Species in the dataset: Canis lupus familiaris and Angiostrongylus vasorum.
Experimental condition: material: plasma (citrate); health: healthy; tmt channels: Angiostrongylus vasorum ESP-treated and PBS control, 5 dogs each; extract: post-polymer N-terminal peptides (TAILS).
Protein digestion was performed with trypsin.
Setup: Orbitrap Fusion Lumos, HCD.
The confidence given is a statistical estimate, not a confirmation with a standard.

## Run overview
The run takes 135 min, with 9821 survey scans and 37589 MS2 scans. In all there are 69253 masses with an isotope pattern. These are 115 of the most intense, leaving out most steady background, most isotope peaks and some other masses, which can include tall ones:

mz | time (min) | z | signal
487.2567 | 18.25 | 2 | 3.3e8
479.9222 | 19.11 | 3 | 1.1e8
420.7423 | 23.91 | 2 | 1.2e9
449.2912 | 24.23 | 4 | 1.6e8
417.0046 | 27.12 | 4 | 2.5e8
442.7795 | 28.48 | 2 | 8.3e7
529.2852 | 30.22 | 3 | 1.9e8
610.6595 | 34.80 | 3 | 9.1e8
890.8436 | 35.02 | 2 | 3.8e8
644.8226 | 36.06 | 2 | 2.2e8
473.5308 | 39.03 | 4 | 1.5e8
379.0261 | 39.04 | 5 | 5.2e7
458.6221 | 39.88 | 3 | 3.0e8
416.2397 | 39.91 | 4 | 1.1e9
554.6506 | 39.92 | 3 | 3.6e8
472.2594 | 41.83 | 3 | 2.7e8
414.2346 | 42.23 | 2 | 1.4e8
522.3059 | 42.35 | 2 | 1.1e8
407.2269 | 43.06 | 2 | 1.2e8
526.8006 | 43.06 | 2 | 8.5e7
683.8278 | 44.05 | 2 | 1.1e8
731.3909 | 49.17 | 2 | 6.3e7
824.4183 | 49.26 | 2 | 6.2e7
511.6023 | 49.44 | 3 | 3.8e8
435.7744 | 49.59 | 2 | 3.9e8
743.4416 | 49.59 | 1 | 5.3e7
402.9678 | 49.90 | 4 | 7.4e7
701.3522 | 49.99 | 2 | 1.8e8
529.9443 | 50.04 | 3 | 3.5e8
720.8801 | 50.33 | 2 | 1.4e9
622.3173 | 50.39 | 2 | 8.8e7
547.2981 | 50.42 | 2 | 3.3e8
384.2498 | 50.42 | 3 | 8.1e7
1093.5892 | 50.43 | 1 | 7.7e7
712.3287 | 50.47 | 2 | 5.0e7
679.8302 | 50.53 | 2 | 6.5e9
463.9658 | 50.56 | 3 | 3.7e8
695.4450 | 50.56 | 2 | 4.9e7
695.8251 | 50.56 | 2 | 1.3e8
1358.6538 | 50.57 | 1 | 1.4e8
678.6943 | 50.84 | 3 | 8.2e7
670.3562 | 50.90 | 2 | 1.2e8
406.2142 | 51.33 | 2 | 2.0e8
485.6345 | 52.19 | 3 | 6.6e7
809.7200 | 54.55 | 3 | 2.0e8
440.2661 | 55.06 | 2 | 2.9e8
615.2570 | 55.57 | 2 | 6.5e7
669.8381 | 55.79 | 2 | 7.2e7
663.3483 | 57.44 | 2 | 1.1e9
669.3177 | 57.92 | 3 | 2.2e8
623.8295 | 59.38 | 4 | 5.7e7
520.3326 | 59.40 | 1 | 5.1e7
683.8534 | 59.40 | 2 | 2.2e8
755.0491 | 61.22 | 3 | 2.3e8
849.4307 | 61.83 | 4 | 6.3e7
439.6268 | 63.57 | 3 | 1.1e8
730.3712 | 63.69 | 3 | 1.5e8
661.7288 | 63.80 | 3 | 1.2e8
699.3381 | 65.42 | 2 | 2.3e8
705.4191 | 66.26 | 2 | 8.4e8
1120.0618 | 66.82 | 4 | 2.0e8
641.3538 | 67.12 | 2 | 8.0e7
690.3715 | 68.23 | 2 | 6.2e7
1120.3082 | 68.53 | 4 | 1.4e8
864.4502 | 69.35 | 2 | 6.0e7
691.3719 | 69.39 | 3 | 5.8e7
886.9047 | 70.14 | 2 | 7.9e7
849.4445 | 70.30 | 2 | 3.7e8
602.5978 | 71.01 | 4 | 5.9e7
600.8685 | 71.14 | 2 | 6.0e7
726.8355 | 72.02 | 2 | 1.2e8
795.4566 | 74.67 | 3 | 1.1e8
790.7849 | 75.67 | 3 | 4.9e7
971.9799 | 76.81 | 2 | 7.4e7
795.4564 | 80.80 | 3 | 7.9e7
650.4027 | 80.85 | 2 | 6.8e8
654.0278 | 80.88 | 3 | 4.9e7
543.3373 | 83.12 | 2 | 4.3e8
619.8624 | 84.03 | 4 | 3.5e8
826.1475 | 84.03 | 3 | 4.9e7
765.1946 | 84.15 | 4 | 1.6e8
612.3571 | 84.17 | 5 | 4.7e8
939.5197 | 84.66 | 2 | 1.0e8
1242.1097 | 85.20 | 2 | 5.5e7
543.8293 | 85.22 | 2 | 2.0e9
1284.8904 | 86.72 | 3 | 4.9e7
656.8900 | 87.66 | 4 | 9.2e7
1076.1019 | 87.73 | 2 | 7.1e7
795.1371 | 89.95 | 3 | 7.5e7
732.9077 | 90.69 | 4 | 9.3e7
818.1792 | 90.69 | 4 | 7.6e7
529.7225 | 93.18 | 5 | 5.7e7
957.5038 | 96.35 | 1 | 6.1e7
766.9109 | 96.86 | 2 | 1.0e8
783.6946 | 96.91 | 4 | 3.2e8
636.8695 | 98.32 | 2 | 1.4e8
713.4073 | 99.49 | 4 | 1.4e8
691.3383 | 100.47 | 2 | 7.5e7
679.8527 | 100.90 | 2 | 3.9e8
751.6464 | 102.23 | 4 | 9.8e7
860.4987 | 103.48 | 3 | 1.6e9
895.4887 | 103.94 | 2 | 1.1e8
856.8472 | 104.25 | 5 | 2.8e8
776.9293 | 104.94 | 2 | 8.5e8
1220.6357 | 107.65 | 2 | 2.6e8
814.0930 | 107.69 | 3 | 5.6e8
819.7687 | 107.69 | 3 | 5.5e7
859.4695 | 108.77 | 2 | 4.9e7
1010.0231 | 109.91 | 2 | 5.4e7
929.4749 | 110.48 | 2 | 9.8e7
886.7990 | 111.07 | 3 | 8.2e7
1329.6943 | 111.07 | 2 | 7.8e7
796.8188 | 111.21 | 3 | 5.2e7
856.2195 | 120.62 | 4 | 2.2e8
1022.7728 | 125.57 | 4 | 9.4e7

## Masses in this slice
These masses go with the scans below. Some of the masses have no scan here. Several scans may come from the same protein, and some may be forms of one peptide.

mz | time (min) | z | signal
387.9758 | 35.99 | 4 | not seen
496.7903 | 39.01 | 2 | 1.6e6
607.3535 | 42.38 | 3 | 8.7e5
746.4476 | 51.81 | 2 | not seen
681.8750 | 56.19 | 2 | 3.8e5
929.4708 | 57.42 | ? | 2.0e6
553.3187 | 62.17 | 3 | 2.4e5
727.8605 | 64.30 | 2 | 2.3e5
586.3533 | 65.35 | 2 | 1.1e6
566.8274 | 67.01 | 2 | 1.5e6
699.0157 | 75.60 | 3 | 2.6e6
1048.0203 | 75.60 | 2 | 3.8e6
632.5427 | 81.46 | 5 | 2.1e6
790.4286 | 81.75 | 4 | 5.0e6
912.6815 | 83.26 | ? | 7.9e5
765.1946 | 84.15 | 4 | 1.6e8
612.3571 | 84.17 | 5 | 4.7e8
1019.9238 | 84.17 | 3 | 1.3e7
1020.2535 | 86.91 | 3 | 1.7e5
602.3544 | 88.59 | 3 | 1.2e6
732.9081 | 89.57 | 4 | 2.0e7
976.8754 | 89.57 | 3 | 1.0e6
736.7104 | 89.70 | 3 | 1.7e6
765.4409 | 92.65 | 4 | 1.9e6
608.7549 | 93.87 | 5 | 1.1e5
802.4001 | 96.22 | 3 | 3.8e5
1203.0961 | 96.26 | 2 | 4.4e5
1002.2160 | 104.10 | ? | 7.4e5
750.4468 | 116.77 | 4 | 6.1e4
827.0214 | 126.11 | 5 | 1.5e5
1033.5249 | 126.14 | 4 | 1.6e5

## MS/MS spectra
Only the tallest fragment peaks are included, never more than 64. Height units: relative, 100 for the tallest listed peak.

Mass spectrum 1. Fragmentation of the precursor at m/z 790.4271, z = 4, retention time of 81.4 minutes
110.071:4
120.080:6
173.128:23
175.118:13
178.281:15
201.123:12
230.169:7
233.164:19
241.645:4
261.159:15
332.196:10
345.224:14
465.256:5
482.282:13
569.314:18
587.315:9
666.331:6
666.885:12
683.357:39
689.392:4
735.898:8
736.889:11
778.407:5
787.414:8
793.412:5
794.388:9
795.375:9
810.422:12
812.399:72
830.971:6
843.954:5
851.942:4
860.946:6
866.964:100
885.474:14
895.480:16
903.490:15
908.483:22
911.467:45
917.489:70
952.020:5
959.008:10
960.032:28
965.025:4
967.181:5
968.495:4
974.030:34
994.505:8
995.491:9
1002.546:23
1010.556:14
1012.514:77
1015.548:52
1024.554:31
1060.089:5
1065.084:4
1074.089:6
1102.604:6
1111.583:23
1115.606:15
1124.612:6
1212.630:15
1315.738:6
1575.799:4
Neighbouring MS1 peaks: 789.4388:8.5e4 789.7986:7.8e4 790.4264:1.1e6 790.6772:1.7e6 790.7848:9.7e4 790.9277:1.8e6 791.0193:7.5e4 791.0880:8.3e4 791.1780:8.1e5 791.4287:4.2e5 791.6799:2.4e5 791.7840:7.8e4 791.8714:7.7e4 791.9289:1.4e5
Peptide matches: {"IFALDQK[TMT6plex]MRPSTDTLTVTVENSHGLR": 0.99}
Protein: C4a anaphylatoxin (LOC481722, A0A8P0PB17, Canis lupus)
Peak assignments: 175.12 (y1), 345.22 (y3), 482.28 (y4), 241.65 (y4(2+)), 569.31 (y5), 683.36 (y6), 812.40 (y7), 911.47 (y8), 1012.51 (y9), 1111.58 (y10), 1212.63 (y11), 261.16 (b2), 332.20 (b3), 666.89 (b9(2+)), 866.96 (b13(2+)), 917.49 (b14(2+)), 974.03 (b15(2+)), 1024.55 (b16(2+)), 1074.09 (b17(2+)), 1124.61 (b18(2+)), 465.26 (y4-NH3), 666.33 (y6-NH3), 794.39 (y7-H2O), 795.38 (y7-NH3), 994.51 (y9-H2O), 995.49 (y9-NH3), 1315.74 (b9-NH3), 908.48 (b14-H2O(2+)), 965.03 (b15-H2O(2+)), 1015.55 (b16-H2O(2+)), 1065.08 (b17-H2O(2+)), 1115.61 (b18-H2O(2+)), 233.16 (a2), 173.13 (internal-TV-CO), 201.12 (internal-TV), 110.07 (imm. H), 120.08 (imm. F), 230.17 (cleaved tag)

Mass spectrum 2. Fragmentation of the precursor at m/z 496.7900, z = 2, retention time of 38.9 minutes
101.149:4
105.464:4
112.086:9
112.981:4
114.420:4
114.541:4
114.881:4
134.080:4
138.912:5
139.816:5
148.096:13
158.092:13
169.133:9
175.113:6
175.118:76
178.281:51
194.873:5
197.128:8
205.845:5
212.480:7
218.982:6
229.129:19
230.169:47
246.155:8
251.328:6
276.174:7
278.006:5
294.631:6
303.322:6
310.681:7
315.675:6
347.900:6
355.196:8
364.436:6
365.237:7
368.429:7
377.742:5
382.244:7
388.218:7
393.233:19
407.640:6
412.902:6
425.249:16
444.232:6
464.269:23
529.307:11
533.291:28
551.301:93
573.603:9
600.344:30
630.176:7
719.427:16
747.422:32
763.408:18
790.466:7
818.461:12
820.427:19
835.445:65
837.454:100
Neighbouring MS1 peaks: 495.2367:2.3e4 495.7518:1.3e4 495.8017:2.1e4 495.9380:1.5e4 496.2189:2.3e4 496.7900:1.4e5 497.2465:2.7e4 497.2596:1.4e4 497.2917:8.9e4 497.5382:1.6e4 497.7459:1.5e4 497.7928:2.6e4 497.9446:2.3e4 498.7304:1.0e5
Peptide matches: {"[TMT6plex]-YASPVAR": 0.95}
Protein: C4a anaphylatoxin (LOC481722, A0A8P0PB17, Canis lupus)
Peak assignments: 175.12 (y1), 246.16 (y2), 529.31 (y5), 600.34 (y6), 393.23 (b1), 464.27 (b2), 551.30 (b3), 747.42 (b5), 818.46 (b6), 158.09 (y1-NH3), 229.13 (y2-NH3), 425.25 (y4-NH3), 533.29 (b3-H2O), 365.24 (a1), 719.43 (a5), 790.47 (a6), 169.13 (internal-PV-CO), 197.13 (internal-PV), 355.20 (internal-ASPV), 112.09 (imm. R-NH3), 230.17 (cleaved tag)

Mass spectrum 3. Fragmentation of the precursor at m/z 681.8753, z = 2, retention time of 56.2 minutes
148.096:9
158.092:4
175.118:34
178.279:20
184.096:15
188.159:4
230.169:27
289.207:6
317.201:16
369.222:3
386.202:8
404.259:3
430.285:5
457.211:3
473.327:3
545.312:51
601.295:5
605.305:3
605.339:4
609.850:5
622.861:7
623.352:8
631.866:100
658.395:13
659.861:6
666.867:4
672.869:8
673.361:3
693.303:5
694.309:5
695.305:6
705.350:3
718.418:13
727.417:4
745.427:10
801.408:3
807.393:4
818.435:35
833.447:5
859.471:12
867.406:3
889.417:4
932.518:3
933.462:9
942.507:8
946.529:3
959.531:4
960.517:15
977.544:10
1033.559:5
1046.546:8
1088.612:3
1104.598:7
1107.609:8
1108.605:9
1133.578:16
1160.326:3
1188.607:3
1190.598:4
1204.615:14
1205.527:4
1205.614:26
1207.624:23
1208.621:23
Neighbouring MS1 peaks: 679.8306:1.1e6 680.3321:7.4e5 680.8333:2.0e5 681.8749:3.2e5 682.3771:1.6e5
Peptide matches: {"[TMT6plex]-SLDLSNTK[Succinyl]R": 0.90}
Protein: C4a anaphylatoxin (LOC481722, A0A8P0PB17, Canis lupus)
Peak assignments: 175.12 (y1), 705.35 (y5), 818.44 (y6), 933.46 (y7), 1046.55 (y8), 317.20 (b1), 430.29 (b2), 545.31 (b3), 658.40 (b4), 745.43 (b5), 859.47 (b6), 960.52 (b7), 158.09 (y1-NH3), 386.20 (y2-NH3), 601.30 (y4-NH3), 801.41 (y6-NH3), 727.42 (b5-H2O), 942.51 (b7-H2O), 289.21 (a1), 932.52 (a7), 672.87 (p-H2O(2+)), 673.36 (p-NH3(2+)), 230.17 (cleaved tag)

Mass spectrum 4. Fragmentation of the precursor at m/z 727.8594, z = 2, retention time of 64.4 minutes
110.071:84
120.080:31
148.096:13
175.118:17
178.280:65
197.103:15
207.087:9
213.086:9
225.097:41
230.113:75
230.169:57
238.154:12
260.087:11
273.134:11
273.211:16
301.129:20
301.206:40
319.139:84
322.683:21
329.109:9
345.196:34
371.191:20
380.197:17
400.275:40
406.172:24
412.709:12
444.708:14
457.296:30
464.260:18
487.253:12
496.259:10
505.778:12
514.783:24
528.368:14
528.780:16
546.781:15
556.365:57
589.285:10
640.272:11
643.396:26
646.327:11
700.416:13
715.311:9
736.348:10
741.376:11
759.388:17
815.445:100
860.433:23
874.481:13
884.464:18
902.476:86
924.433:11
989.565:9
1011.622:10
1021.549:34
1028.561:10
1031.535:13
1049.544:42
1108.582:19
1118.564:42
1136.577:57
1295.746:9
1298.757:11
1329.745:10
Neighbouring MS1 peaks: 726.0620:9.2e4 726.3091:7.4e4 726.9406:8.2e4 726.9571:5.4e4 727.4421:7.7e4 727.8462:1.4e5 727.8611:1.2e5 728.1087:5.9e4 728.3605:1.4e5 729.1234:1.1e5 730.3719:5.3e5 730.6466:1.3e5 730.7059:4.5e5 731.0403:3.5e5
Peptide matches: {"[TMT6plex]-AVGVSGDSFSHY": 0.99}
Protein: C4a anaphylatoxin (LOC481722, A0A8P0PB17, Canis lupus)
Peak assignments: 319.14 (y2), 406.17 (y3), 640.27 (y5), 301.21 (b1), 400.28 (b2), 457.30 (b3), 556.37 (b4), 643.40 (b5), 700.42 (b6), 815.45 (b7), 902.48 (b8), 1049.54 (b9), 1136.58 (b10), 301.13 (y2-H2O), 884.46 (b8-H2O), 1031.54 (b9-H2O), 1118.56 (b10-H2O), 273.21 (a1), 528.37 (a4), 874.48 (a8), 1021.55 (a9), 1108.58 (a10), 197.10 (internal-SH-CO), 207.09 (internal-SH-H2O), 225.10 (internal-SH), 260.09 (internal-SGD), 110.07 (imm. H), 120.08 (imm. F), 230.17 (cleaved tag)

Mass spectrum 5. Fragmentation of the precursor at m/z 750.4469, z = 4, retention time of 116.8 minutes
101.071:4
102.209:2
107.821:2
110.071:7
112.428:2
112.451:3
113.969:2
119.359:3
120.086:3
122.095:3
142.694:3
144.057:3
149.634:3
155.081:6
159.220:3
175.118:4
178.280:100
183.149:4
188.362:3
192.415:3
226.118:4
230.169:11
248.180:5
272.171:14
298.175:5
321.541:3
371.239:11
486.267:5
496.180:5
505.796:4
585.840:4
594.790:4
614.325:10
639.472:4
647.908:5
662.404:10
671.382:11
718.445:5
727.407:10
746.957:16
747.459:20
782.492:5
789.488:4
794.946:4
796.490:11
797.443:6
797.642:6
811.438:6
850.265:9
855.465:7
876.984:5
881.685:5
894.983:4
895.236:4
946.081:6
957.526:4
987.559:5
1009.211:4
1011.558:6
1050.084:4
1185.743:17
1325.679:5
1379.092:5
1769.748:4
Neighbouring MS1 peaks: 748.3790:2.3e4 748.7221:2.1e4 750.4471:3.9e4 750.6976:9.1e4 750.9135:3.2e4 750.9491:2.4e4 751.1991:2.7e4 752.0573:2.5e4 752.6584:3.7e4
Peptide matches: {"[TMT6plex]-LLLFSPSVVHLGVPLSVGVQLQDVPR": 0.99}
Protein: C4a anaphylatoxin (LOC481722, A0A8P0PB17, Canis lupus)
Peak assignments: 175.12 (y1), 272.17 (y2), 371.24 (y3), 486.27 (y4), 614.33 (y5), 727.41 (y6), 855.47 (y7), 1011.56 (y9), 1185.74 (b9), 718.45 (b11(2+)), 746.96 (b12(2+)), 796.49 (b13(2+)), 298.18 (internal-PLS), 101.07 (imm. Q), 110.07 (imm. H), 230.17 (cleaved tag), 747.46 (b12(2+) iso1)

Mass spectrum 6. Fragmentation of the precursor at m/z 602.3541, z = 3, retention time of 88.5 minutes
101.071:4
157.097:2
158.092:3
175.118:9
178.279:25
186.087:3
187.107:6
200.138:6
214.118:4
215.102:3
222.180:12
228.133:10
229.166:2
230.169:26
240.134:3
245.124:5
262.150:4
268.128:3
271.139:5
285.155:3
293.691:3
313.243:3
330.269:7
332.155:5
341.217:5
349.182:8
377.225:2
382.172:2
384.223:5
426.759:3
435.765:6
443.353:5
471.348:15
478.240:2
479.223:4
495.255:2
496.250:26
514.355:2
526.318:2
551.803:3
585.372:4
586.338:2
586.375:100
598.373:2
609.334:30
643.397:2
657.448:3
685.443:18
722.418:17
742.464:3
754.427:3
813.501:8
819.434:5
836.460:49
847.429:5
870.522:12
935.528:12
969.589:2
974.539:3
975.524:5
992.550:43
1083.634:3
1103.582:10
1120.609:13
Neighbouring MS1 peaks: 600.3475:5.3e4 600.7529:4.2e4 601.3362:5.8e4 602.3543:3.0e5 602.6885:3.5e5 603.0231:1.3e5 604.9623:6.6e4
Peptide matches: {"K[TMT6plex]IDVQGVNLLFSSR": 0.85, "[TMT6plex]-KIDVQGVNLLFSSR": 0.15}
Protein: C4a anaphylatoxin (LOC481722, A0A8P0PB17, Canis lupus)
Peak assignments (best match): 175.12 (y1), 262.15 (y2), 349.18 (y3), 496.25 (y4), 609.33 (y5), 722.42 (y6), 836.46 (y7), 935.53 (y8), 992.55 (y9), 1120.61 (y10), 471.35 (b2), 586.38 (b3), 293.69 (b3(2+)), 685.44 (b4), 813.50 (b5), 870.52 (b6), 435.77 (b6(2+)), 969.59 (b7), 1083.63 (b8), 158.09 (y1-NH3), 245.12 (y2-NH3), 332.16 (y3-NH3), 478.24 (y4-H2O), 479.22 (y4-NH3), 819.43 (y7-NH3), 974.54 (y9-H2O), 975.52 (y9-NH3), 1103.58 (y10-NH3), 551.80 (y10-H2O(2+)), 426.76 (b6-H2O(2+)), 330.27 (a1), 443.35 (a2), 657.45 (a4), 157.10 (internal-GV), 186.09 (internal-QG), 187.11 (internal-DV-CO), 200.14 (internal-VQ-CO), 214.12 (internal-VN), 215.10 (internal-DV), 228.13 (internal-VQ), 271.14 (internal-GVN), 285.16 (internal-VQG), 341.22 (internal-NLL), 384.22 (internal-VQGV), 101.07 (imm. Q), 230.17 (cleaved tag)

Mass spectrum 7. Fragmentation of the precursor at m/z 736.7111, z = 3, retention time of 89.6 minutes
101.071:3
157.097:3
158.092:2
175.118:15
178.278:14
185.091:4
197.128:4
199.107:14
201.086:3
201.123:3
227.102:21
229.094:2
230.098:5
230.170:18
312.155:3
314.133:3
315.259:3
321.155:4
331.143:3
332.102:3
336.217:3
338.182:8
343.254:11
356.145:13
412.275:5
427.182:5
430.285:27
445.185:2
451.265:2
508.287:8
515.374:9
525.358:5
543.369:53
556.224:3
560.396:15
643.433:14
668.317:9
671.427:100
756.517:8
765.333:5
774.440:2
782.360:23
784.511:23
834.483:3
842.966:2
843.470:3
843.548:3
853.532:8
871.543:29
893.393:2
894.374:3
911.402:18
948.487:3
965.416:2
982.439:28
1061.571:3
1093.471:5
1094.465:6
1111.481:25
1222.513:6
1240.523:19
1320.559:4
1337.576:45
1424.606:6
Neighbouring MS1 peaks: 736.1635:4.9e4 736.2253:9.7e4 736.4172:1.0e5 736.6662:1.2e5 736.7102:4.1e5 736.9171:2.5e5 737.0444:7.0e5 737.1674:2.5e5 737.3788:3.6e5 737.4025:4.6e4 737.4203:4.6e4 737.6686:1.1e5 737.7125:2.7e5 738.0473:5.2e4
Peptide matches: {"[TMT6plex]-LSLQISPEEAENC[Carbamidomethyl]GLYR": 0.99}
Protein: C4a anaphylatoxin (LOC481722, A0A8P0PB17, Canis lupus)
Peak assignments: 175.12 (y1), 338.18 (y2), 451.27 (y3), 508.29 (y4), 668.32 (y5), 782.36 (y6), 911.40 (y7), 982.44 (y8), 1111.48 (y9), 1240.52 (y10), 1337.58 (y11), 1424.61 (y12), 343.25 (b1), 430.29 (b2), 543.37 (b3), 671.43 (b4), 784.51 (b5), 871.54 (b6), 158.09 (y1-NH3), 321.16 (y2-NH3), 765.33 (y6-NH3), 893.39 (y7-H2O), 894.37 (y7-NH3), 965.42 (y8-NH3), 1093.47 (y9-H2O), 1222.51 (y10-H2O), 1320.56 (y11-NH3), 412.28 (b2-H2O), 525.36 (b3-H2O), 853.53 (b6-H2O), 315.26 (a1), 515.37 (a3), 643.43 (a4), 756.52 (a5), 843.55 (a6), 157.10 (internal-SP-CO), 185.09 (internal-SP), 199.11 (internal-PE-CO), 201.09 (internal-EA), 201.12 (internal-SL), 227.10 (internal-PE), 314.13 (internal-SPE), 331.14 (internal-C[Carbamidomethyl]GL), 332.10 (internal-NC[Carbamidomethyl]G), 356.15 (internal-PEE), 427.18 (internal-PEEA), 445.19 (internal-NC[Carbamidomethyl]GL), 556.22 (internal-PEEAE), 101.07 (imm. Q), 230.17 (cleaved tag), 1094.47 (y9-H2O iso1)

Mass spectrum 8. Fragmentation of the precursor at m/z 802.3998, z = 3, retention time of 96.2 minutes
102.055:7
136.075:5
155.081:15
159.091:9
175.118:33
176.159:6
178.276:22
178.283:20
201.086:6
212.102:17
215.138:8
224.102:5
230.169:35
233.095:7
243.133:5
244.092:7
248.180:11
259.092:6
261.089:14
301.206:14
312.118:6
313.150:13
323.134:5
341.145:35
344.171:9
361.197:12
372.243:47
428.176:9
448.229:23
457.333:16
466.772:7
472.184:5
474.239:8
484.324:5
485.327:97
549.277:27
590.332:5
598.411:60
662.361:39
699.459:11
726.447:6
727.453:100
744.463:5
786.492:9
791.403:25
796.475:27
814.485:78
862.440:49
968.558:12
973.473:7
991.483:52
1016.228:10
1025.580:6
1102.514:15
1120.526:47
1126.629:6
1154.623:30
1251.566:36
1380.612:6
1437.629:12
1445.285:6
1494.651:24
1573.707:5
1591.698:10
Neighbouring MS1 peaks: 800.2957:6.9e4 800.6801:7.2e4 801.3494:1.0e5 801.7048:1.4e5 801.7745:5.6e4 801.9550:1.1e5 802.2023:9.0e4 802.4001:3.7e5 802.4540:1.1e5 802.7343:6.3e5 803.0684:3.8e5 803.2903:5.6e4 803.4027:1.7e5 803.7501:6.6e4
Peptide matches: {"[TMT6plex]-AAIIESPGGEMEEAELTSWR": 0.99}
Protein: C4a anaphylatoxin (LOC481722, A0A8P0PB17, Canis lupus)
Peak assignments: 175.12 (y1), 361.20 (y2), 448.23 (y3), 549.28 (y4), 662.36 (y5), 791.40 (y6), 862.44 (y7), 991.48 (y8), 1120.53 (y9), 1251.57 (y10), 1380.61 (y11), 1437.63 (y12), 1494.65 (y13), 1591.70 (y14), 301.21 (b1), 372.24 (b2), 485.33 (b3), 598.41 (b4), 727.45 (b5), 814.49 (b6), 968.56 (b8), 1025.58 (b9), 1154.62 (b10), 344.17 (y2-NH3), 973.47 (y8-H2O), 1102.51 (y9-H2O), 796.48 (b6-H2O), 457.33 (a3), 699.46 (a5), 786.49 (a6), 1126.63 (a10), 155.08 (internal-PG), 201.09 (internal-EA), 212.10 (internal-PGG), 215.14 (internal-LT), 233.10 (internal-EM-CO), 243.13 (internal-IE), 244.09 (internal-GGE), 259.09 (internal-EE), 261.09 (internal-EM), 341.15 (internal-PGGE), 472.18 (internal-PGGEM), 102.06 (imm. E), 159.09 (imm. W), 230.17 (cleaved tag)

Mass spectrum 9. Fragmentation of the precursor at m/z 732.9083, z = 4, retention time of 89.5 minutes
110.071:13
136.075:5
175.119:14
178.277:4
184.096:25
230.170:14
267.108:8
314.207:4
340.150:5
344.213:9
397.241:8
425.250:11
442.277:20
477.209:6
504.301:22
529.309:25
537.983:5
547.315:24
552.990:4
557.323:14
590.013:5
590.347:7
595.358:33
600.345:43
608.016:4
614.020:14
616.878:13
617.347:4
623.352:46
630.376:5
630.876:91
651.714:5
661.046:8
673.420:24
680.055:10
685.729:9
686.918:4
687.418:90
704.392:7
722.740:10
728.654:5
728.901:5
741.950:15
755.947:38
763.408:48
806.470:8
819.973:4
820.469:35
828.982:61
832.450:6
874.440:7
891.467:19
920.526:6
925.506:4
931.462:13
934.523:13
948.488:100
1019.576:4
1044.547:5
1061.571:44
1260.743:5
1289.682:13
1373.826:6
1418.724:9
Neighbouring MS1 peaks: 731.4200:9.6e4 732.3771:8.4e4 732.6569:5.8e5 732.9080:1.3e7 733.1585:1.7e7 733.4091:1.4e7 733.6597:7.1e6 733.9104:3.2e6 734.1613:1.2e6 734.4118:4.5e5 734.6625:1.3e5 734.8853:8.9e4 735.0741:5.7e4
Relative to scan 2, the neutral mass is about 1936.04 Da heavier. Recurring here: scan 2's y1, y5 and y6.
Peptide matches: {"[TMT6plex]-NVNFQK[TMT6plex]AIHEK[Succinyl]LGQYASPVAR": 0.90}
Protein: C4a anaphylatoxin (LOC481722, A0A8P0PB17, Canis lupus)
Peak assignments: 175.12 (y1), 442.28 (y4), 529.31 (y5), 600.35 (y6), 763.41 (y7), 891.47 (y8), 948.49 (y9), 1061.57 (y10), 1289.68 (y11), 1418.72 (y12), 344.21 (b1), 557.32 (b3), 704.39 (b4), 832.45 (b5), 595.36 (b6(2+)), 1260.74 (b7), 630.88 (b7(2+)), 1373.83 (b8), 687.42 (b8(2+)), 755.95 (b9(2+)), 504.30 (b9(3+)), 820.47 (b10(2+)), 547.32 (b10(3+)), 934.52 (b11(2+)), 623.35 (b11(3+)), 661.05 (b12(3+)), 1019.58 (b13(2+)), 680.06 (b13(3+)), 722.74 (b14(3+)), 425.25 (y4-NH3), 874.44 (y8-NH3), 931.46 (y9-NH3), 1044.55 (y10-NH3), 728.65 (p-NH3(4+)), 267.11 (internal-HE), 110.07 (imm. H), 136.08 (imm. Y), 230.17 (cleaved tag), 728.90 (p-NH3(4+) iso1)

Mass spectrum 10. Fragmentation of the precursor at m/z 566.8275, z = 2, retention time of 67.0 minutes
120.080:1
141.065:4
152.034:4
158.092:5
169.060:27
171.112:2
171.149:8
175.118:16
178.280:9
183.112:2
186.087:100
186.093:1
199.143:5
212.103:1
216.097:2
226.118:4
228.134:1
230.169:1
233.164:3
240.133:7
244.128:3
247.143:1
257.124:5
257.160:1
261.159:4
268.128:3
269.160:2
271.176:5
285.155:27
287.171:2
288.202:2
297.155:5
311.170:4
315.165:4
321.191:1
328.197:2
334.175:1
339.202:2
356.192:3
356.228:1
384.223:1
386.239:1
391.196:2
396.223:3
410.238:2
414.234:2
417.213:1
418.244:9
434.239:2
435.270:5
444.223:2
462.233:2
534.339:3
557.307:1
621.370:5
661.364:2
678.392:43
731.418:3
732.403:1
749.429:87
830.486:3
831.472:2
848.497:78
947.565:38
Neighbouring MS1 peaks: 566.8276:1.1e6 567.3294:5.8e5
Peptide matches: {"GQVVAGSVFLR": 0.99}
Protein: C4a anaphylatoxin (LOC481722, A0A8P0PB17, Canis lupus)
Peak assignments: 175.12 (y1), 288.20 (y2), 435.27 (y3), 534.34 (y4), 621.37 (y5), 678.39 (y6), 749.43 (y7), 848.50 (y8), 947.57 (y9), 186.09 (b2), 285.16 (b3), 384.22 (b4), 271.18 (y2-NH3), 418.24 (y3-NH3), 661.36 (y6-NH3), 731.42 (y7-H2O), 732.40 (y7-NH3), 830.49 (y8-H2O), 831.47 (y8-NH3), 169.06 (b2-NH3), 268.13 (b3-NH3), 158.09 (a2), 257.16 (a3), 356.23 (a4), 171.11 (internal-VA), 171.15 (internal-VV-CO), 199.14 (internal-VV), 216.10 (internal-AGS), 226.12 (internal-GSV-H2O), 228.13 (internal-QV), 233.16 (internal-FL-CO), 244.13 (internal-GSV), 247.14 (internal-VF), 261.16 (internal-FL), 315.17 (internal-VAGS), 334.18 (internal-SVF), 391.20 (internal-GSVF), 120.08 (imm. F)

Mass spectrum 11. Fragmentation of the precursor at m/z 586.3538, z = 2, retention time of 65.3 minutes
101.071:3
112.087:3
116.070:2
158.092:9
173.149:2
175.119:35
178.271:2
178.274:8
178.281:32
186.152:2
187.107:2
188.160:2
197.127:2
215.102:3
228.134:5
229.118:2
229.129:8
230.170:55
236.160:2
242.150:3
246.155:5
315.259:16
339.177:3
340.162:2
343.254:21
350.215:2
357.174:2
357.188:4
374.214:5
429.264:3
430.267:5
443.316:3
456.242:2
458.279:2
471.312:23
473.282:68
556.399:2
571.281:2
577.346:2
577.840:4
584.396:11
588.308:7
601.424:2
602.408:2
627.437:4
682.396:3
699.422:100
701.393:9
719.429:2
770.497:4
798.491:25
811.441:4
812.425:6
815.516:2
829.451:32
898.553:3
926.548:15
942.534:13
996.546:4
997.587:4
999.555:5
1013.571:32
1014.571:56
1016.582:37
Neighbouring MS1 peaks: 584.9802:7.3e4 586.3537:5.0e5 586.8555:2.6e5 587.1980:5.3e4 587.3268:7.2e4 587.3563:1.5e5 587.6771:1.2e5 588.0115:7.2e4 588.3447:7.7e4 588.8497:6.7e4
Peptide matches: {"[TMT6plex]-IQLDVQAR": 0.99}
Protein: C4a anaphylatoxin (LOC481722, A0A8P0PB17, Canis lupus)
Peak assignments: 175.12 (y1), 246.16 (y2), 374.21 (y3), 473.28 (y4), 588.31 (y5), 701.39 (y6), 829.45 (y7), 343.25 (b1), 471.31 (b2), 584.40 (b3), 699.42 (b4), 798.49 (b5), 926.55 (b6), 997.59 (b7), 158.09 (y1-NH3), 229.13 (y2-NH3), 357.19 (y3-NH3), 571.28 (y5-NH3), 811.44 (y7-H2O), 812.43 (y7-NH3), 682.40 (b4-NH3), 315.26 (a1), 443.32 (a2), 556.40 (a3), 770.50 (a5), 898.55 (a6), 577.35 (p-H2O(2+)), 577.84 (p-NH3(2+)), 187.11 (internal-DV-CO), 215.10 (internal-DV), 228.13 (internal-VQ), 229.12 (internal-LD), 242.15 (internal-QL), 357.17 (internal-QLD), 456.24 (internal-QLDV), 101.07 (imm. Q), 112.09 (imm. R-NH3), 230.17 (cleaved tag)

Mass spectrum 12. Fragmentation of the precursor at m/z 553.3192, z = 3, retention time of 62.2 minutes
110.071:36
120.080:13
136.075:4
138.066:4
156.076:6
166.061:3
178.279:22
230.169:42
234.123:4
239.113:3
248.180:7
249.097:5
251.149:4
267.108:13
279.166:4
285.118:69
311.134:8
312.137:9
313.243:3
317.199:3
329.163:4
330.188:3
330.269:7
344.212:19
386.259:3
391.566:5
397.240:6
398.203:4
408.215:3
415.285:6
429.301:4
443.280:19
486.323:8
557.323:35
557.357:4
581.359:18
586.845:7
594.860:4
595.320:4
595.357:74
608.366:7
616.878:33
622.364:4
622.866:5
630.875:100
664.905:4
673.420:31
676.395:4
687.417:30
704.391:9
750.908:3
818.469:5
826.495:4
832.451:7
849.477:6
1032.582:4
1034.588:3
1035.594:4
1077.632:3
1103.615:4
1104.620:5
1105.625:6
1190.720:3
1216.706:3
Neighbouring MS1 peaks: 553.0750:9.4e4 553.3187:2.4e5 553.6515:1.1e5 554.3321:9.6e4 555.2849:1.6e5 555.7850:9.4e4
Compared with scan 9, this peptide measures about 1270.67 Da lighter. Shared peaks include scan 9's b1, b3, b4, b5, b6(2+), b7(2+) and b8(2+).
Peptide matches: {"[TMT6plex]-NVNFQK[TMT6plex]AIHE": 0.99}
Protein: C4a anaphylatoxin (LOC481722, A0A8P0PB17, Canis lupus)
Peak assignments: 285.12 (y2), 398.20 (y3), 826.50 (y5), 344.21 (b1), 443.28 (b2), 557.32 (b3), 704.39 (b4), 832.45 (b5), 595.36 (b6(2+)), 630.88 (b7(2+)), 687.42 (b8(2+)), 267.11 (y2-H2O), 586.85 (b6-NH3(2+)), 622.36 (b7-NH3(2+)), 415.29 (a2), 676.40 (a4), 251.15 (internal-IH), 429.30 (internal-K[TMT6plex]A), 486.32 (internal-QK[TMT6plex]), 557.36 (internal-QK[TMT6plex]A), 110.07 (imm. H), 120.08 (imm. F), 230.17 (cleaved tag), 622.87 (b7-NH3(2+) iso1)

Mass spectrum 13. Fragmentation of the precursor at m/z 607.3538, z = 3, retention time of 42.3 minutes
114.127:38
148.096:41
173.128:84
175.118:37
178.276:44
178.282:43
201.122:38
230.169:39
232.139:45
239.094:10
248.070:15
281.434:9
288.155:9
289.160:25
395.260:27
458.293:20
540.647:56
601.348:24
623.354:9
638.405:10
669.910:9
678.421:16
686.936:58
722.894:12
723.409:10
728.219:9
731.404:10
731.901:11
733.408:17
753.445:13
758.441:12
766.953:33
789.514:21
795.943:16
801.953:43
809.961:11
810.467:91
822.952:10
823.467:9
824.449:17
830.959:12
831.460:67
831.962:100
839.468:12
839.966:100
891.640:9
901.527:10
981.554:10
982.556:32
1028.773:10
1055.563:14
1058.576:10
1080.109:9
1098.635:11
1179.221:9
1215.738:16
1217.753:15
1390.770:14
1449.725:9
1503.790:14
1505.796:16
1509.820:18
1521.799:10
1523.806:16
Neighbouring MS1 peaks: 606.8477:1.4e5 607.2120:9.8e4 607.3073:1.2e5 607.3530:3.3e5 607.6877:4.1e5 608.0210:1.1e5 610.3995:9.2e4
Peptide matches: {"SLSC[Carbamidomethyl]PK[TMT6plex]EGK[TMT6plex]LSR": 0.99}
Protein: C4a anaphylatoxin (LOC481722, A0A8P0PB17, Canis lupus)
Peak assignments: 175.12 (y1), 789.51 (y5), 395.26 (y5(2+)), 638.41 (y7(2+)), 686.94 (y8(2+)), 766.95 (y9(2+)), 810.47 (y10(2+)), 540.65 (y10(3+)), 201.12 (b2), 288.16 (b3), 723.41 (b9(2+)), 823.47 (b11(2+)), 901.53 (y6-NH3), 678.42 (y8-NH3(2+)), 758.44 (y9-NH3(2+)), 801.95 (y10-NH3(2+)), 173.13 (a2), 601.35 (p-H2O(3+)), 230.17 (cleaved tag)

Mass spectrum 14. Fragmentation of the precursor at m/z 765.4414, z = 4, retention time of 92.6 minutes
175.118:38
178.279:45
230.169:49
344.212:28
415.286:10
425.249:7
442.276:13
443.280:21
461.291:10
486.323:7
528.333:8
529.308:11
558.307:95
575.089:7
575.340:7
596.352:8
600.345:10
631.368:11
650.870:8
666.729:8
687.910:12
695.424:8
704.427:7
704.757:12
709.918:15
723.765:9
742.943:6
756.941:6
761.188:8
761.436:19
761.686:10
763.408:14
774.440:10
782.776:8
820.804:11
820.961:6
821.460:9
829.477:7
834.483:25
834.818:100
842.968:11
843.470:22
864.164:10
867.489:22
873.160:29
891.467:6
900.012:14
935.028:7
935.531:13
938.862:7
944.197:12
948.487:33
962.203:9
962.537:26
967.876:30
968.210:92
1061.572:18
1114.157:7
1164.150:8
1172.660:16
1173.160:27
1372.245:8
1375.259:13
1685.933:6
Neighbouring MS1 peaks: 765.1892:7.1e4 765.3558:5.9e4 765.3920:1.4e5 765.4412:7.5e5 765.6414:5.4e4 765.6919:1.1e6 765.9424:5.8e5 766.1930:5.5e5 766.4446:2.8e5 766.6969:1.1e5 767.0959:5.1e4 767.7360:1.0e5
Against scan 9, the neutral mass is about 130.13 Da heavier. Recurring here: that scan's y1, y4, y5, y6, y7, y8, y9 and y10. Shifted by that mass, divided by the ion's charge: that scan's b11(3+) to 666.73, b12(3+) to 704.43.
Peptide matches: {"[TMT6plex]-NVN[Deamidated]FQK[TMT6plex]AIHEK[TMT6plex]LGQYASPVAR": 0.99}
Protein: C4a anaphylatoxin (LOC481722, A0A8P0PB17, Canis lupus)
Peak assignments: 175.12 (y1), 442.28 (y4), 529.31 (y5), 600.35 (y6), 763.41 (y7), 891.47 (y8), 948.49 (y9), 1061.57 (y10), 709.92 (y11(2+)), 774.44 (y12(2+)), 842.97 (y13(2+)), 935.03 (y15(2+)), 834.48 (y18(3+)), 344.21 (b1), 443.28 (b2), 558.31 (b3), 631.37 (b7(2+)), 687.91 (b8(2+)), 820.96 (b10(2+)), 666.73 (b11(3+)), 704.43 (b12(3+)), 873.16 (b17(3+)), 425.25 (y4-NH3), 415.29 (a2), 761.19 (p-NH3(4+)), 486.32 (internal-QK[TMT6plex]), 230.17 (cleaved tag), 704.76 (b12(3+) iso1), 761.44 (p-NH3(4+) iso1), 761.69 (p-NH3(4+) iso2), 821.46 (b10(2+) iso1), 935.53 (y15(2+) iso1)

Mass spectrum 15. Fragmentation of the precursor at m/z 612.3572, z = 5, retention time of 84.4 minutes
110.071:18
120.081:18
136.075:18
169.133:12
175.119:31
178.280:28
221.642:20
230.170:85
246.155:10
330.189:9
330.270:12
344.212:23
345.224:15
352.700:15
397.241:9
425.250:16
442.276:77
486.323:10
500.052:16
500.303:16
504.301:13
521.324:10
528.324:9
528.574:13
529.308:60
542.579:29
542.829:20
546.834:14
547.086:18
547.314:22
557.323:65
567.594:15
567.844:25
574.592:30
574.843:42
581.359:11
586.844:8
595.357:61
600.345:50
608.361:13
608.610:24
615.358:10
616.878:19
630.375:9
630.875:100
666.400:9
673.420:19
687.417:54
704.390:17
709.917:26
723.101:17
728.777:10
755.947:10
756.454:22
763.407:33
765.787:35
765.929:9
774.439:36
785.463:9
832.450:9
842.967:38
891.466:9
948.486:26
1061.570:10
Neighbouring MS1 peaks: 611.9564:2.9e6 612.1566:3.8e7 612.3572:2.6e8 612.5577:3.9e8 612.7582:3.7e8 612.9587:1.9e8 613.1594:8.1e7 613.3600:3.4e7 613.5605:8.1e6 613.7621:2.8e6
Against scan 14, this peptide measures about 0.99 Da lighter. The peaks in common include scan 14's y6, y7, y8, y9, y10, y11(2+), y12(2+) and y13(2+). Shifted by that mass, divided by the ion's charge: scan 14's b3 to 557.32, b7(2+) to 630.88, b8(2+) to 687.42, b11(3+) to 666.40.
Peptide matches: {"[TMT6plex]-NVNFQK[TMT6plex]AIHEK[TMT6plex]LGQYASPVAR": 0.99}
Protein: C4a anaphylatoxin (LOC481722, A0A8P0PB17, Canis lupus)
Peak assignments: 175.12 (y1), 246.16 (y2), 345.22 (y3), 442.28 (y4), 221.64 (y4(2+)), 529.31 (y5), 600.35 (y6), 763.41 (y7), 891.47 (y8), 948.49 (y9), 1061.57 (y10), 709.92 (y11(2+)), 774.44 (y12(2+)), 842.97 (y13(2+)), 785.46 (y17(3+)), 344.21 (b1), 557.32 (b3), 704.39 (b4), 832.45 (b5), 595.36 (b6(2+)), 630.88 (b7(2+)), 687.42 (b8(2+)), 755.95 (b9(2+)), 504.30 (b9(3+)), 547.31 (b10(3+)), 666.40 (b11(3+)), 723.10 (b13(3+)), 765.79 (b14(3+)), 425.25 (y4-NH3), 765.93 (y12-NH3(2+)), 586.84 (b6-NH3(2+)), 486.32 (internal-QK[TMT6plex]), 110.07 (imm. H), 120.08 (imm. F), 136.08 (imm. Y), 230.17 (cleaved tag)

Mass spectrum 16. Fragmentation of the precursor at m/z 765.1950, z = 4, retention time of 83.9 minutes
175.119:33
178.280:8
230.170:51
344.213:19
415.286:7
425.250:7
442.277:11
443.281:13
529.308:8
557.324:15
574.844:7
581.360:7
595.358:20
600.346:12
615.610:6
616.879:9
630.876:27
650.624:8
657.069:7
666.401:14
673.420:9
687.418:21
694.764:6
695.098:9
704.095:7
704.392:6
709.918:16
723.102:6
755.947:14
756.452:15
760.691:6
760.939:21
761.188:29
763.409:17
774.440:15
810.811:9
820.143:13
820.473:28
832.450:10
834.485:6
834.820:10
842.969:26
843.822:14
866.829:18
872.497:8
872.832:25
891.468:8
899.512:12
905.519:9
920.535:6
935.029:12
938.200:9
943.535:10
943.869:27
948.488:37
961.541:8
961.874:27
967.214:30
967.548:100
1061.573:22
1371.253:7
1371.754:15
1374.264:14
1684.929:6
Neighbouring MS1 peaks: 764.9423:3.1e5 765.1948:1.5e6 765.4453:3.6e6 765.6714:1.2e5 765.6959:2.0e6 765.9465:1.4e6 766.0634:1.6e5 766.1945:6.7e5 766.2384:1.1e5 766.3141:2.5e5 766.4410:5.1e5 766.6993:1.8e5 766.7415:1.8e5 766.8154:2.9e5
Same neutral mass as scan 15, at another charge. The peaks in common include that scan's y6, y7, y8, y9, y10, y11(2+), y12(2+) and y13(2+).
Peptide matches: {"[TMT6plex]-NVNFQK[TMT6plex]AIHEK[TMT6plex]LGQYASPVAR": 0.99}
Protein: C4a anaphylatoxin (LOC481722, A0A8P0PB17, Canis lupus)
Peak assignments: 175.12 (y1), 442.28 (y4), 529.31 (y5), 600.35 (y6), 763.41 (y7), 891.47 (y8), 948.49 (y9), 1061.57 (y10), 709.92 (y11(2+)), 774.44 (y12(2+)), 1684.93 (y13), 842.97 (y13(2+)), 899.51 (y14(2+)), 935.03 (y15(2+)), 834.49 (y18(3+)), 872.50 (y19(3+)), 905.52 (y20(3+)), 344.21 (b1), 443.28 (b2), 557.32 (b3), 704.39 (b4), 832.45 (b5), 595.36 (b6(2+)), 630.88 (b7(2+)), 687.42 (b8(2+)), 755.95 (b9(2+)), 820.47 (b10(2+)), 666.40 (b11(3+)), 704.10 (b12(3+)), 723.10 (b13(3+)), 820.14 (b15(3+)), 843.82 (b16(3+)), 872.83 (b17(3+)), 938.20 (b19(3+)), 425.25 (y4-NH3), 415.29 (a2), 760.69 (p-H2O(4+)), 760.94 (p-NH3(4+)), 230.17 (cleaved tag), 756.45 (b9(2+) iso1), 761.19 (p-NH3(4+) iso1), 834.82 (y18(3+) iso1)

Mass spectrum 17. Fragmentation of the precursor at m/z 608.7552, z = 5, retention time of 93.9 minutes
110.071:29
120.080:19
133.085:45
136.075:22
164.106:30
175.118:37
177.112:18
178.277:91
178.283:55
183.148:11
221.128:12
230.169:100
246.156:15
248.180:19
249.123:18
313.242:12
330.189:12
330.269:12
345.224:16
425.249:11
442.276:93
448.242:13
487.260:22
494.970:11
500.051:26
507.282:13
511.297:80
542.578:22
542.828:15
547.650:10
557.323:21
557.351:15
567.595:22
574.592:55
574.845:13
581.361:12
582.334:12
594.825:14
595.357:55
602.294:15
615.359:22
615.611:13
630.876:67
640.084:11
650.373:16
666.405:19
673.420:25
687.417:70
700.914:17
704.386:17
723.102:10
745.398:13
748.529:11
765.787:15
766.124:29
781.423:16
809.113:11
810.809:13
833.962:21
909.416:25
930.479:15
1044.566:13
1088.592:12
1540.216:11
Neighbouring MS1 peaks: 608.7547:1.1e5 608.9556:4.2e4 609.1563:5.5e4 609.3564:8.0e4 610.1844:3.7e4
Against scan 15, this peptide measures about 18.01 Da lighter. The peaks in common include that scan's b8(2+), b11(3+), b13(3+), b14(3+), y1, y2, y3 and y4. Moved by the same mass, divided by the ion's charge: that scan's y5 to 511.30, y6 to 582.33, y7 to 745.40, y9 to 930.48, y11(2+) to 700.91.
Peptide matches: {"[TMT6plex]-NVNFQK[TMT6plex]AIHEK[TMT6plex]LGQYAS[Dehydrated]PVAR": 0.90}
Protein: C4a anaphylatoxin (LOC481722, A0A8P0PB17, Canis lupus)
Peak assignments: 175.12 (y1), 246.16 (y2), 345.22 (y3), 442.28 (y4), 511.30 (y5), 582.33 (y6), 745.40 (y7), 930.48 (y9), 700.91 (y11(2+)), 833.96 (y13(2+)), 557.32 (b3), 704.39 (b4), 595.36 (b6(2+)), 630.88 (b7(2+)), 687.42 (b8(2+)), 666.41 (b11(3+)), 723.10 (b13(3+)), 765.79 (b14(3+)), 425.25 (y4-NH3), 110.07 (imm. H), 120.08 (imm. F), 136.08 (imm. Y), 230.17 (cleaved tag), 766.12 (b14(3+) iso1)

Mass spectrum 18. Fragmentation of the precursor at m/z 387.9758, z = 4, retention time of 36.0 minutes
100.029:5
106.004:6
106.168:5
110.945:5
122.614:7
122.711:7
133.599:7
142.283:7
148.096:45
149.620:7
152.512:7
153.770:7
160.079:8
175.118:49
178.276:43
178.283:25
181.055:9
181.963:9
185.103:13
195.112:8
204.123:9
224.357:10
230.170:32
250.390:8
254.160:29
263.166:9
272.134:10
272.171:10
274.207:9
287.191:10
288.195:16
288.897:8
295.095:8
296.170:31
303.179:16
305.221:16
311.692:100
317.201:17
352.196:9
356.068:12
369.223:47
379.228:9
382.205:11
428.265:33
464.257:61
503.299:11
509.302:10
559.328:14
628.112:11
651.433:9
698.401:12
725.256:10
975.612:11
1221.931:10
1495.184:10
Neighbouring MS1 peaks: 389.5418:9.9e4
Peptide matches: {"[TMT6plex]-SIERPDPRPPR": 0.99}
Protein: C4a anaphylatoxin (LOC481722, A0A8P0PB17, Canis lupus)
Peak assignments: 175.12 (y1), 272.17 (y2), 369.22 (y3), 263.17 (y4(2+)), 311.69 (y5(2+)), 317.20 (b1), 559.33 (b3), 464.26 (b6(2+)), 254.16 (y2-H2O), 352.20 (y3-NH3), 303.18 (y5-NH3(2+)), 698.40 (b4-NH3), 230.17 (cleaved tag)

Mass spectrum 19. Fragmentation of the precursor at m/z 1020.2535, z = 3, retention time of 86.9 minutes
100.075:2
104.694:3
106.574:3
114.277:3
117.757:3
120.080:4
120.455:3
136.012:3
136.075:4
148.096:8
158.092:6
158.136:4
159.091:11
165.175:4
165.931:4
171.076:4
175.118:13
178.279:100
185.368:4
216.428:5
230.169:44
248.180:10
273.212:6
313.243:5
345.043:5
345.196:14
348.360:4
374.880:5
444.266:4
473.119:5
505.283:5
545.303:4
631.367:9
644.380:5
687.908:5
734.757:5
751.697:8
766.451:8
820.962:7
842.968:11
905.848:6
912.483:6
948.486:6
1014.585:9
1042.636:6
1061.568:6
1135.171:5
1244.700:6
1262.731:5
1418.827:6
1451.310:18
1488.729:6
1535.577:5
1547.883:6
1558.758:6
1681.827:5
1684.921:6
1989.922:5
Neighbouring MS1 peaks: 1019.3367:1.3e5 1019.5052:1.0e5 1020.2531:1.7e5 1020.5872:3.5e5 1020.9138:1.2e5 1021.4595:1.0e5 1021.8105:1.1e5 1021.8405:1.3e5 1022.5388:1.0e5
Same neutral mass as scan 14, at another charge, but 6 min earlier. A modification may sit on another residue here, which would move the fragments between the two sites. The peaks in common include that scan's b7(2+), b8(2+), b10(2+), y1, y9, y10 and y13(2+).
Peptide matches: {"[TMT6plex]-N[Deamidated]VNFQK[TMT6plex]AIHEK[TMT6plex]LGQYASPVAR": 0.90}
Protein: C4a anaphylatoxin (LOC481722, A0A8P0PB17, Canis lupus)
Peak assignments: 175.12 (y1), 948.49 (y9), 1061.57 (y10), 1418.83 (y11), 1547.88 (y12), 1684.92 (y13), 842.97 (y13(2+)), 345.20 (b1), 444.27 (b2), 631.37 (b7(2+)), 687.91 (b8(2+)), 820.96 (b10(2+)), 158.09 (y1-NH3), 1244.70 (b7-NH3), 120.08 (imm. F), 136.08 (imm. Y), 230.17 (cleaved tag)

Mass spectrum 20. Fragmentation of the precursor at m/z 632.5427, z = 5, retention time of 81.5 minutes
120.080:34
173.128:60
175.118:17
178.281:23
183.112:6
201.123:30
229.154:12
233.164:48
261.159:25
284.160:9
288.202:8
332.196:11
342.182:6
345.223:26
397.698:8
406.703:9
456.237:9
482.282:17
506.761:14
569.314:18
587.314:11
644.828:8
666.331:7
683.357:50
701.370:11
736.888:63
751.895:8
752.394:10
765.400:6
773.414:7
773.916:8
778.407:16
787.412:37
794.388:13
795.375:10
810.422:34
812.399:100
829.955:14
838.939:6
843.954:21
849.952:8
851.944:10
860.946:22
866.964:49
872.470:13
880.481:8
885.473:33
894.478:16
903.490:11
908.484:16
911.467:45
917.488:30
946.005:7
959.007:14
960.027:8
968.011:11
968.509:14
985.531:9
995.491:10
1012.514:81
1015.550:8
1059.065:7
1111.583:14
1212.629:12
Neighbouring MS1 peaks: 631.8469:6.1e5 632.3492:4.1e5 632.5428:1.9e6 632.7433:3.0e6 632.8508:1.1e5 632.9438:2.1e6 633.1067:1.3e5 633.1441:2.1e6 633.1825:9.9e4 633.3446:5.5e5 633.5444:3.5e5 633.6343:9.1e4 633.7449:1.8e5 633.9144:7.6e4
Same neutral mass as scan 1, in a different charge state and at about the same time. The peaks in common include that scan's y4, y5, y6, y7, y8, y9, y10 and y11.
Peptide matches: {"IFALDQK[TMT6plex]MRPSTDTLTVTVENSHGLR": 0.99}
Protein: C4a anaphylatoxin (LOC481722, A0A8P0PB17, Canis lupus)
Peak assignments: 175.12 (y1), 288.20 (y2), 345.22 (y3), 482.28 (y4), 569.31 (y5), 683.36 (y6), 342.18 (y6(2+)), 812.40 (y7), 406.70 (y7(2+)), 911.47 (y8), 456.24 (y8(2+)), 1012.51 (y9), 506.76 (y9(2+)), 1111.58 (y10), 1212.63 (y11), 261.16 (b2), 332.20 (b3), 866.96 (b13(2+)), 917.49 (b14(2+)), 666.33 (y6-NH3), 794.39 (y7-H2O), 795.38 (y7-NH3), 397.70 (y7-H2O(2+)), 995.49 (y9-NH3), 908.48 (b14-H2O(2+)), 1015.55 (b16-H2O(2+)), 233.16 (a2), 173.13 (internal-TV-CO), 183.11 (internal-TV-H2O), 201.12 (internal-TV), 120.08 (imm. F)

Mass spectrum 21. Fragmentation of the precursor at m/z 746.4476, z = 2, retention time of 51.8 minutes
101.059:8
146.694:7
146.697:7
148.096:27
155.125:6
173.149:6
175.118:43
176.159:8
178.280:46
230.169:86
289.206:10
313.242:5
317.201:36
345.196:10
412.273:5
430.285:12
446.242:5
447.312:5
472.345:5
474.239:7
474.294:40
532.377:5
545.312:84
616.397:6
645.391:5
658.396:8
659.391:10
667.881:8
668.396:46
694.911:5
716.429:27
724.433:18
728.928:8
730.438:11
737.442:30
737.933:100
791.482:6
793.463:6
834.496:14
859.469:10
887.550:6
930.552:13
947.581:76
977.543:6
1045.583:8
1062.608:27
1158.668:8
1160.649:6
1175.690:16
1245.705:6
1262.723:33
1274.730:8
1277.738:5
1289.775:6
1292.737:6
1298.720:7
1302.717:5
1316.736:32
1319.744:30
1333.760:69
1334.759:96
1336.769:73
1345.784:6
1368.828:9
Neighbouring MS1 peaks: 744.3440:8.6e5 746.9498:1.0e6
Compared with scan 3, the neutral mass is about 129.14 Da heavier. Shared peaks include scan 3's b1, b2, b3, b4, b6 and y1. Shifted by that mass: scan 3's y5 to 834.50, y6 to 947.58, y7 to 1062.61, y8 to 1175.69.
Peptide matches: {"[TMT6plex]-SLDLSNTK[TMT6plex]R": 0.99}
Protein: C4a anaphylatoxin (LOC481722, A0A8P0PB17, Canis lupus)
Peak assignments: 175.12 (y1), 532.38 (y2), 834.50 (y5), 947.58 (y6), 474.29 (y6(2+)), 1062.61 (y7), 1175.69 (y8), 317.20 (b1), 430.29 (b2), 545.31 (b3), 658.40 (b4), 859.47 (b6), 659.39 (b8(2+)), 616.40 (y3-NH3), 730.44 (y4-NH3), 930.55 (y6-NH3), 1045.58 (y7-NH3), 1158.67 (y8-NH3), 412.27 (b2-H2O), 289.21 (a1), 737.44 (p-H2O(2+)), 737.93 (p-NH3(2+)), 230.17 (cleaved tag)

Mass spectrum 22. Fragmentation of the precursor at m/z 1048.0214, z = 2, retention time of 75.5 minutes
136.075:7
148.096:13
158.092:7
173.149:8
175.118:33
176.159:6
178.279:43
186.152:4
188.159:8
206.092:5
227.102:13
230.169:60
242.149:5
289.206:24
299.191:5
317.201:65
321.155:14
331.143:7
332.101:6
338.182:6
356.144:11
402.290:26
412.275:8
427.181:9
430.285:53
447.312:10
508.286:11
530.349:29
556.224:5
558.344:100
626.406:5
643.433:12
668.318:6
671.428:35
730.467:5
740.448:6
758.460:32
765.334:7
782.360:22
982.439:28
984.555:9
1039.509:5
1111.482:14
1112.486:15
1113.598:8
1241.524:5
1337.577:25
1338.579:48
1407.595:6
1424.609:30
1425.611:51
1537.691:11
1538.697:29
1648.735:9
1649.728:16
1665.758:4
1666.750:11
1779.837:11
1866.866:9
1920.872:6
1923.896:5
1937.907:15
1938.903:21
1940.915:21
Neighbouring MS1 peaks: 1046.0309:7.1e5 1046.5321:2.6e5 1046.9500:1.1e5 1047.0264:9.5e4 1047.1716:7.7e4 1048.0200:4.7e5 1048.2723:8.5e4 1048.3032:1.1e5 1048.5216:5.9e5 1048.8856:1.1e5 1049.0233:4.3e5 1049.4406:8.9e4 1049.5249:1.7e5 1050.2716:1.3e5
Compared with scan 7, this peptide measures about 113.08 Da lighter. Recurring here: scan 7's y2, y4, y5, y6, y8, y9, y11 and y12. Shifted by that mass: scan 7's b2 to 317.20 (b1 here), b3 to 430.29 (b2 here), b4 to 558.34 (b3 here), b5 to 671.43 (b4 here), b6 to 758.46 (b5 here).
Peptide matches: {"[TMT6plex]-SLQISPEEAENC[Carbamidomethyl]GLYR": 0.99}
Protein: C4a anaphylatoxin (LOC481722, A0A8P0PB17, Canis lupus)
Peak assignments: 175.12 (y1), 338.18 (y2), 508.29 (y4), 668.32 (y5), 782.36 (y6), 982.44 (y8), 1111.48 (y9), 1337.58 (y11), 1424.61 (y12), 1537.69 (y13), 1665.76 (y14), 317.20 (b1), 430.29 (b2), 558.34 (b3), 671.43 (b4), 758.46 (b5), 984.56 (b7), 1113.60 (b8), 158.09 (y1-NH3), 321.16 (y2-NH3), 765.33 (y6-NH3), 1648.74 (y14-NH3), 412.28 (b2-H2O), 740.45 (b5-H2O), 289.21 (a1), 402.29 (a2), 530.35 (a3), 643.43 (a4), 730.47 (a5), 1039.51 (p-NH3(2+)), 227.10 (internal-PE), 242.15 (internal-LQ), 331.14 (internal-C[Carbamidomethyl]GL), 332.10 (internal-NC[Carbamidomethyl]G), 356.14 (internal-PEE), 427.18 (internal-PEEA), 556.22 (internal-PEEAE), 136.08 (imm. Y), 230.17 (cleaved tag), 1112.49 (y9 iso1), 1425.61 (y12 iso1), 1649.73 (y14-NH3 iso1)

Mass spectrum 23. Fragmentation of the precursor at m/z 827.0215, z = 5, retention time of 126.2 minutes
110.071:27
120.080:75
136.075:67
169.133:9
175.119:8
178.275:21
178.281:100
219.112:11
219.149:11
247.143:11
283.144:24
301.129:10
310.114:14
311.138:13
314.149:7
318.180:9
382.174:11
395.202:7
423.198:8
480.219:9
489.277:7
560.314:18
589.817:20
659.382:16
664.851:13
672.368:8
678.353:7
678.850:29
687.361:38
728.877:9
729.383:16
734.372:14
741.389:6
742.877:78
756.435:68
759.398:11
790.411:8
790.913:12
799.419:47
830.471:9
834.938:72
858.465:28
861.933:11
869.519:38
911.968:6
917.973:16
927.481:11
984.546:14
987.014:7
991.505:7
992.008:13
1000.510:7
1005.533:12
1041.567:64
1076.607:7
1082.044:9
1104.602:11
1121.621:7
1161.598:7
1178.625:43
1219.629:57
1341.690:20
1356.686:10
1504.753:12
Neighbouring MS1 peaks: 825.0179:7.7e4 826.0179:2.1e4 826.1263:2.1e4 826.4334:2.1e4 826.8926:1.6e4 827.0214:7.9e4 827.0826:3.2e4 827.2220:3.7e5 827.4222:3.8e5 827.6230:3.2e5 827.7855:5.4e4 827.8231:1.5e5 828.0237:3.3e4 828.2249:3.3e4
Peptide matches: {"RDLTSVSVFVDHQLAPSFYFVAFYYHGDIPVANSLR": 0.99}
Protein: C4a anaphylatoxin (LOC481722, A0A8P0PB17, Canis lupus)
Peak assignments: 175.12 (y1), 489.28 (y4), 560.31 (y5), 659.38 (y6), 756.44 (y7), 869.52 (y8), 984.55 (y9), 1041.57 (y10), 1178.63 (y11), 589.82 (y11(2+)), 1341.69 (y12), 1504.75 (y13), 861.93 (y15(2+)), 672.37 (b6), 759.40 (b7), 858.47 (b8), 1005.53 (b9), 1104.60 (b10), 1219.63 (b11), 1356.69 (b12), 678.85 (b12(2+)), 742.88 (b13(2+)), 799.42 (b14(2+)), 834.94 (b15(2+)), 1000.51 (b18(2+)), 1082.04 (b19(2+)), 1161.60 (y11-NH3), 741.39 (b7-H2O), 790.41 (b14-H2O(2+)), 790.91 (b14-NH3(2+)), 917.97 (b17-H2O(2+)), 991.51 (b18-H2O(2+)), 992.01 (b18-NH3(2+)), 830.47 (a8), 1076.61 (a10), 219.11 (internal-AF), 219.15 (internal-VF-CO), 247.14 (internal-VF), 283.14 (internal-FY-CO), 301.13 (internal-YH), 310.11 (internal-HGD), 311.14 (internal-FY), 318.18 (internal-FVA), 382.17 (internal-AFY), 423.20 (internal-HGDI), 480.22 (internal-VDHQ), 110.07 (imm. H), 120.08 (imm. F), 136.08 (imm. Y)

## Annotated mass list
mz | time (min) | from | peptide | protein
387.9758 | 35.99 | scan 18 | [TMT6plex]-SIERPDPRPPR | C4a anaphylatoxin (A0A8P0PB17)
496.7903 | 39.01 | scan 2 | [TMT6plex]-YASPVAR | C4a anaphylatoxin (A0A8P0PB17)
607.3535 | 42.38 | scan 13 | SLSC[Carbamidomethyl]PK[TMT6plex]EGK[TMT6plex]LSR | C4a anaphylatoxin (A0A8P0PB17)
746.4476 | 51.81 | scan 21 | [TMT6plex]-SLDLSNTK[TMT6plex]R | C4a anaphylatoxin (A0A8P0PB17)
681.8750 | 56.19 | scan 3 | [TMT6plex]-SLDLSNTK[Succinyl]R | C4a anaphylatoxin (A0A8P0PB17)
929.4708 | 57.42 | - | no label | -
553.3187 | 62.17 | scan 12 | [TMT6plex]-NVNFQK[TMT6plex]AIHE | C4a anaphylatoxin (A0A8P0PB17)
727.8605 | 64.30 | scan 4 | [TMT6plex]-AVGVSGDSFSHY | C4a anaphylatoxin (A0A8P0PB17)
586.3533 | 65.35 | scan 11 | [TMT6plex]-IQLDVQAR | C4a anaphylatoxin (A0A8P0PB17)
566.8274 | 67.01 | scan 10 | GQVVAGSVFLR | C4a anaphylatoxin (A0A8P0PB17)
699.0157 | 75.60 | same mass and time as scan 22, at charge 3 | [TMT6plex]-SLQISPEEAENC[Carbamidomethyl]GLYR | C4a anaphylatoxin (A0A8P0PB17)
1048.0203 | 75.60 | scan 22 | [TMT6plex]-SLQISPEEAENC[Carbamidomethyl]GLYR | C4a anaphylatoxin (A0A8P0PB17)
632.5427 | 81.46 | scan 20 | IFALDQK[TMT6plex]MRPSTDTLTVTVENSHGLR | C4a anaphylatoxin (A0A8P0PB17)
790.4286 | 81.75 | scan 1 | IFALDQK[TMT6plex]MRPSTDTLTVTVENSHGLR | C4a anaphylatoxin (A0A8P0PB17)
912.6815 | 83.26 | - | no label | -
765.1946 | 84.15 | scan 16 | [TMT6plex]-NVNFQK[TMT6plex]AIHEK[TMT6plex]LGQYASPVAR | C4a anaphylatoxin (A0A8P0PB17)
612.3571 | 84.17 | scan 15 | [TMT6plex]-NVNFQK[TMT6plex]AIHEK[TMT6plex]LGQYASPVAR | C4a anaphylatoxin (A0A8P0PB17)
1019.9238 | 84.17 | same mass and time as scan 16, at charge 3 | [TMT6plex]-NVNFQK[TMT6plex]AIHEK[TMT6plex]LGQYASPVAR | C4a anaphylatoxin (A0A8P0PB17)
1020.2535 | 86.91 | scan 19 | [TMT6plex]-N[Deamidated]VNFQK[TMT6plex]AIHEK[TMT6plex]LGQYASPVAR | C4a anaphylatoxin (A0A8P0PB17)
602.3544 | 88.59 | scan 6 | K[TMT6plex]IDVQGVNLLFSSR (site uncertain) | C4a anaphylatoxin (A0A8P0PB17)
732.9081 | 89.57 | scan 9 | [TMT6plex]-NVNFQK[TMT6plex]AIHEK[Succinyl]LGQYASPVAR | C4a anaphylatoxin (A0A8P0PB17)
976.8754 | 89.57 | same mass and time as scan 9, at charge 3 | [TMT6plex]-NVNFQK[TMT6plex]AIHEK[Succinyl]LGQYASPVAR | C4a anaphylatoxin (A0A8P0PB17)
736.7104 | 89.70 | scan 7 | [TMT6plex]-LSLQISPEEAENC[Carbamidomethyl]GLYR | C4a anaphylatoxin (A0A8P0PB17)
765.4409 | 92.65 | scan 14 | [TMT6plex]-NVN[Deamidated]FQK[TMT6plex]AIHEK[TMT6plex]LGQYASPVAR | C4a anaphylatoxin (A0A8P0PB17)
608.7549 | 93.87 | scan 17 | [TMT6plex]-NVNFQK[TMT6plex]AIHEK[TMT6plex]LGQYAS[Dehydrated]PVAR | C4a anaphylatoxin (A0A8P0PB17)
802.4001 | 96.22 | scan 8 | [TMT6plex]-AAIIESPGGEMEEAELTSWR | C4a anaphylatoxin (A0A8P0PB17)
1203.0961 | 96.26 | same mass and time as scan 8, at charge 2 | [TMT6plex]-AAIIESPGGEMEEAELTSWR | C4a anaphylatoxin (A0A8P0PB17)
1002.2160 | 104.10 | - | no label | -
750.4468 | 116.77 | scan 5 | [TMT6plex]-LLLFSPSVVHLGVPLSVGVQLQDVPR | C4a anaphylatoxin (A0A8P0PB17)
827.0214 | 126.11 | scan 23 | RDLTSVSVFVDHQLAPSFYFVAFYYHGDIPVANSLR | C4a anaphylatoxin (A0A8P0PB17)
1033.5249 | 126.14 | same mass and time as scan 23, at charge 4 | RDLTSVSVFVDHQLAPSFYFVAFYYHGDIPVANSLR | C4a anaphylatoxin (A0A8P0PB17)

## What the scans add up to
- Scans 1, 2, 3, 4, 5, 6, 7, 8, 9, 10, 11, 12, 13, 14, 15, 16, 17, 18, 19, 20, 21, 22 and 23: 16 peptides of C4a anaphylatoxin (LOC481722, A0A8P0PB17, Canis lupus). These scans cover residues 176-212, 238-254, 277-290, 313-338, 414-421, 494-513, 520-528, 626-636, 647-658, 677-712, 819-830 and 834-854 of its 1898 residues.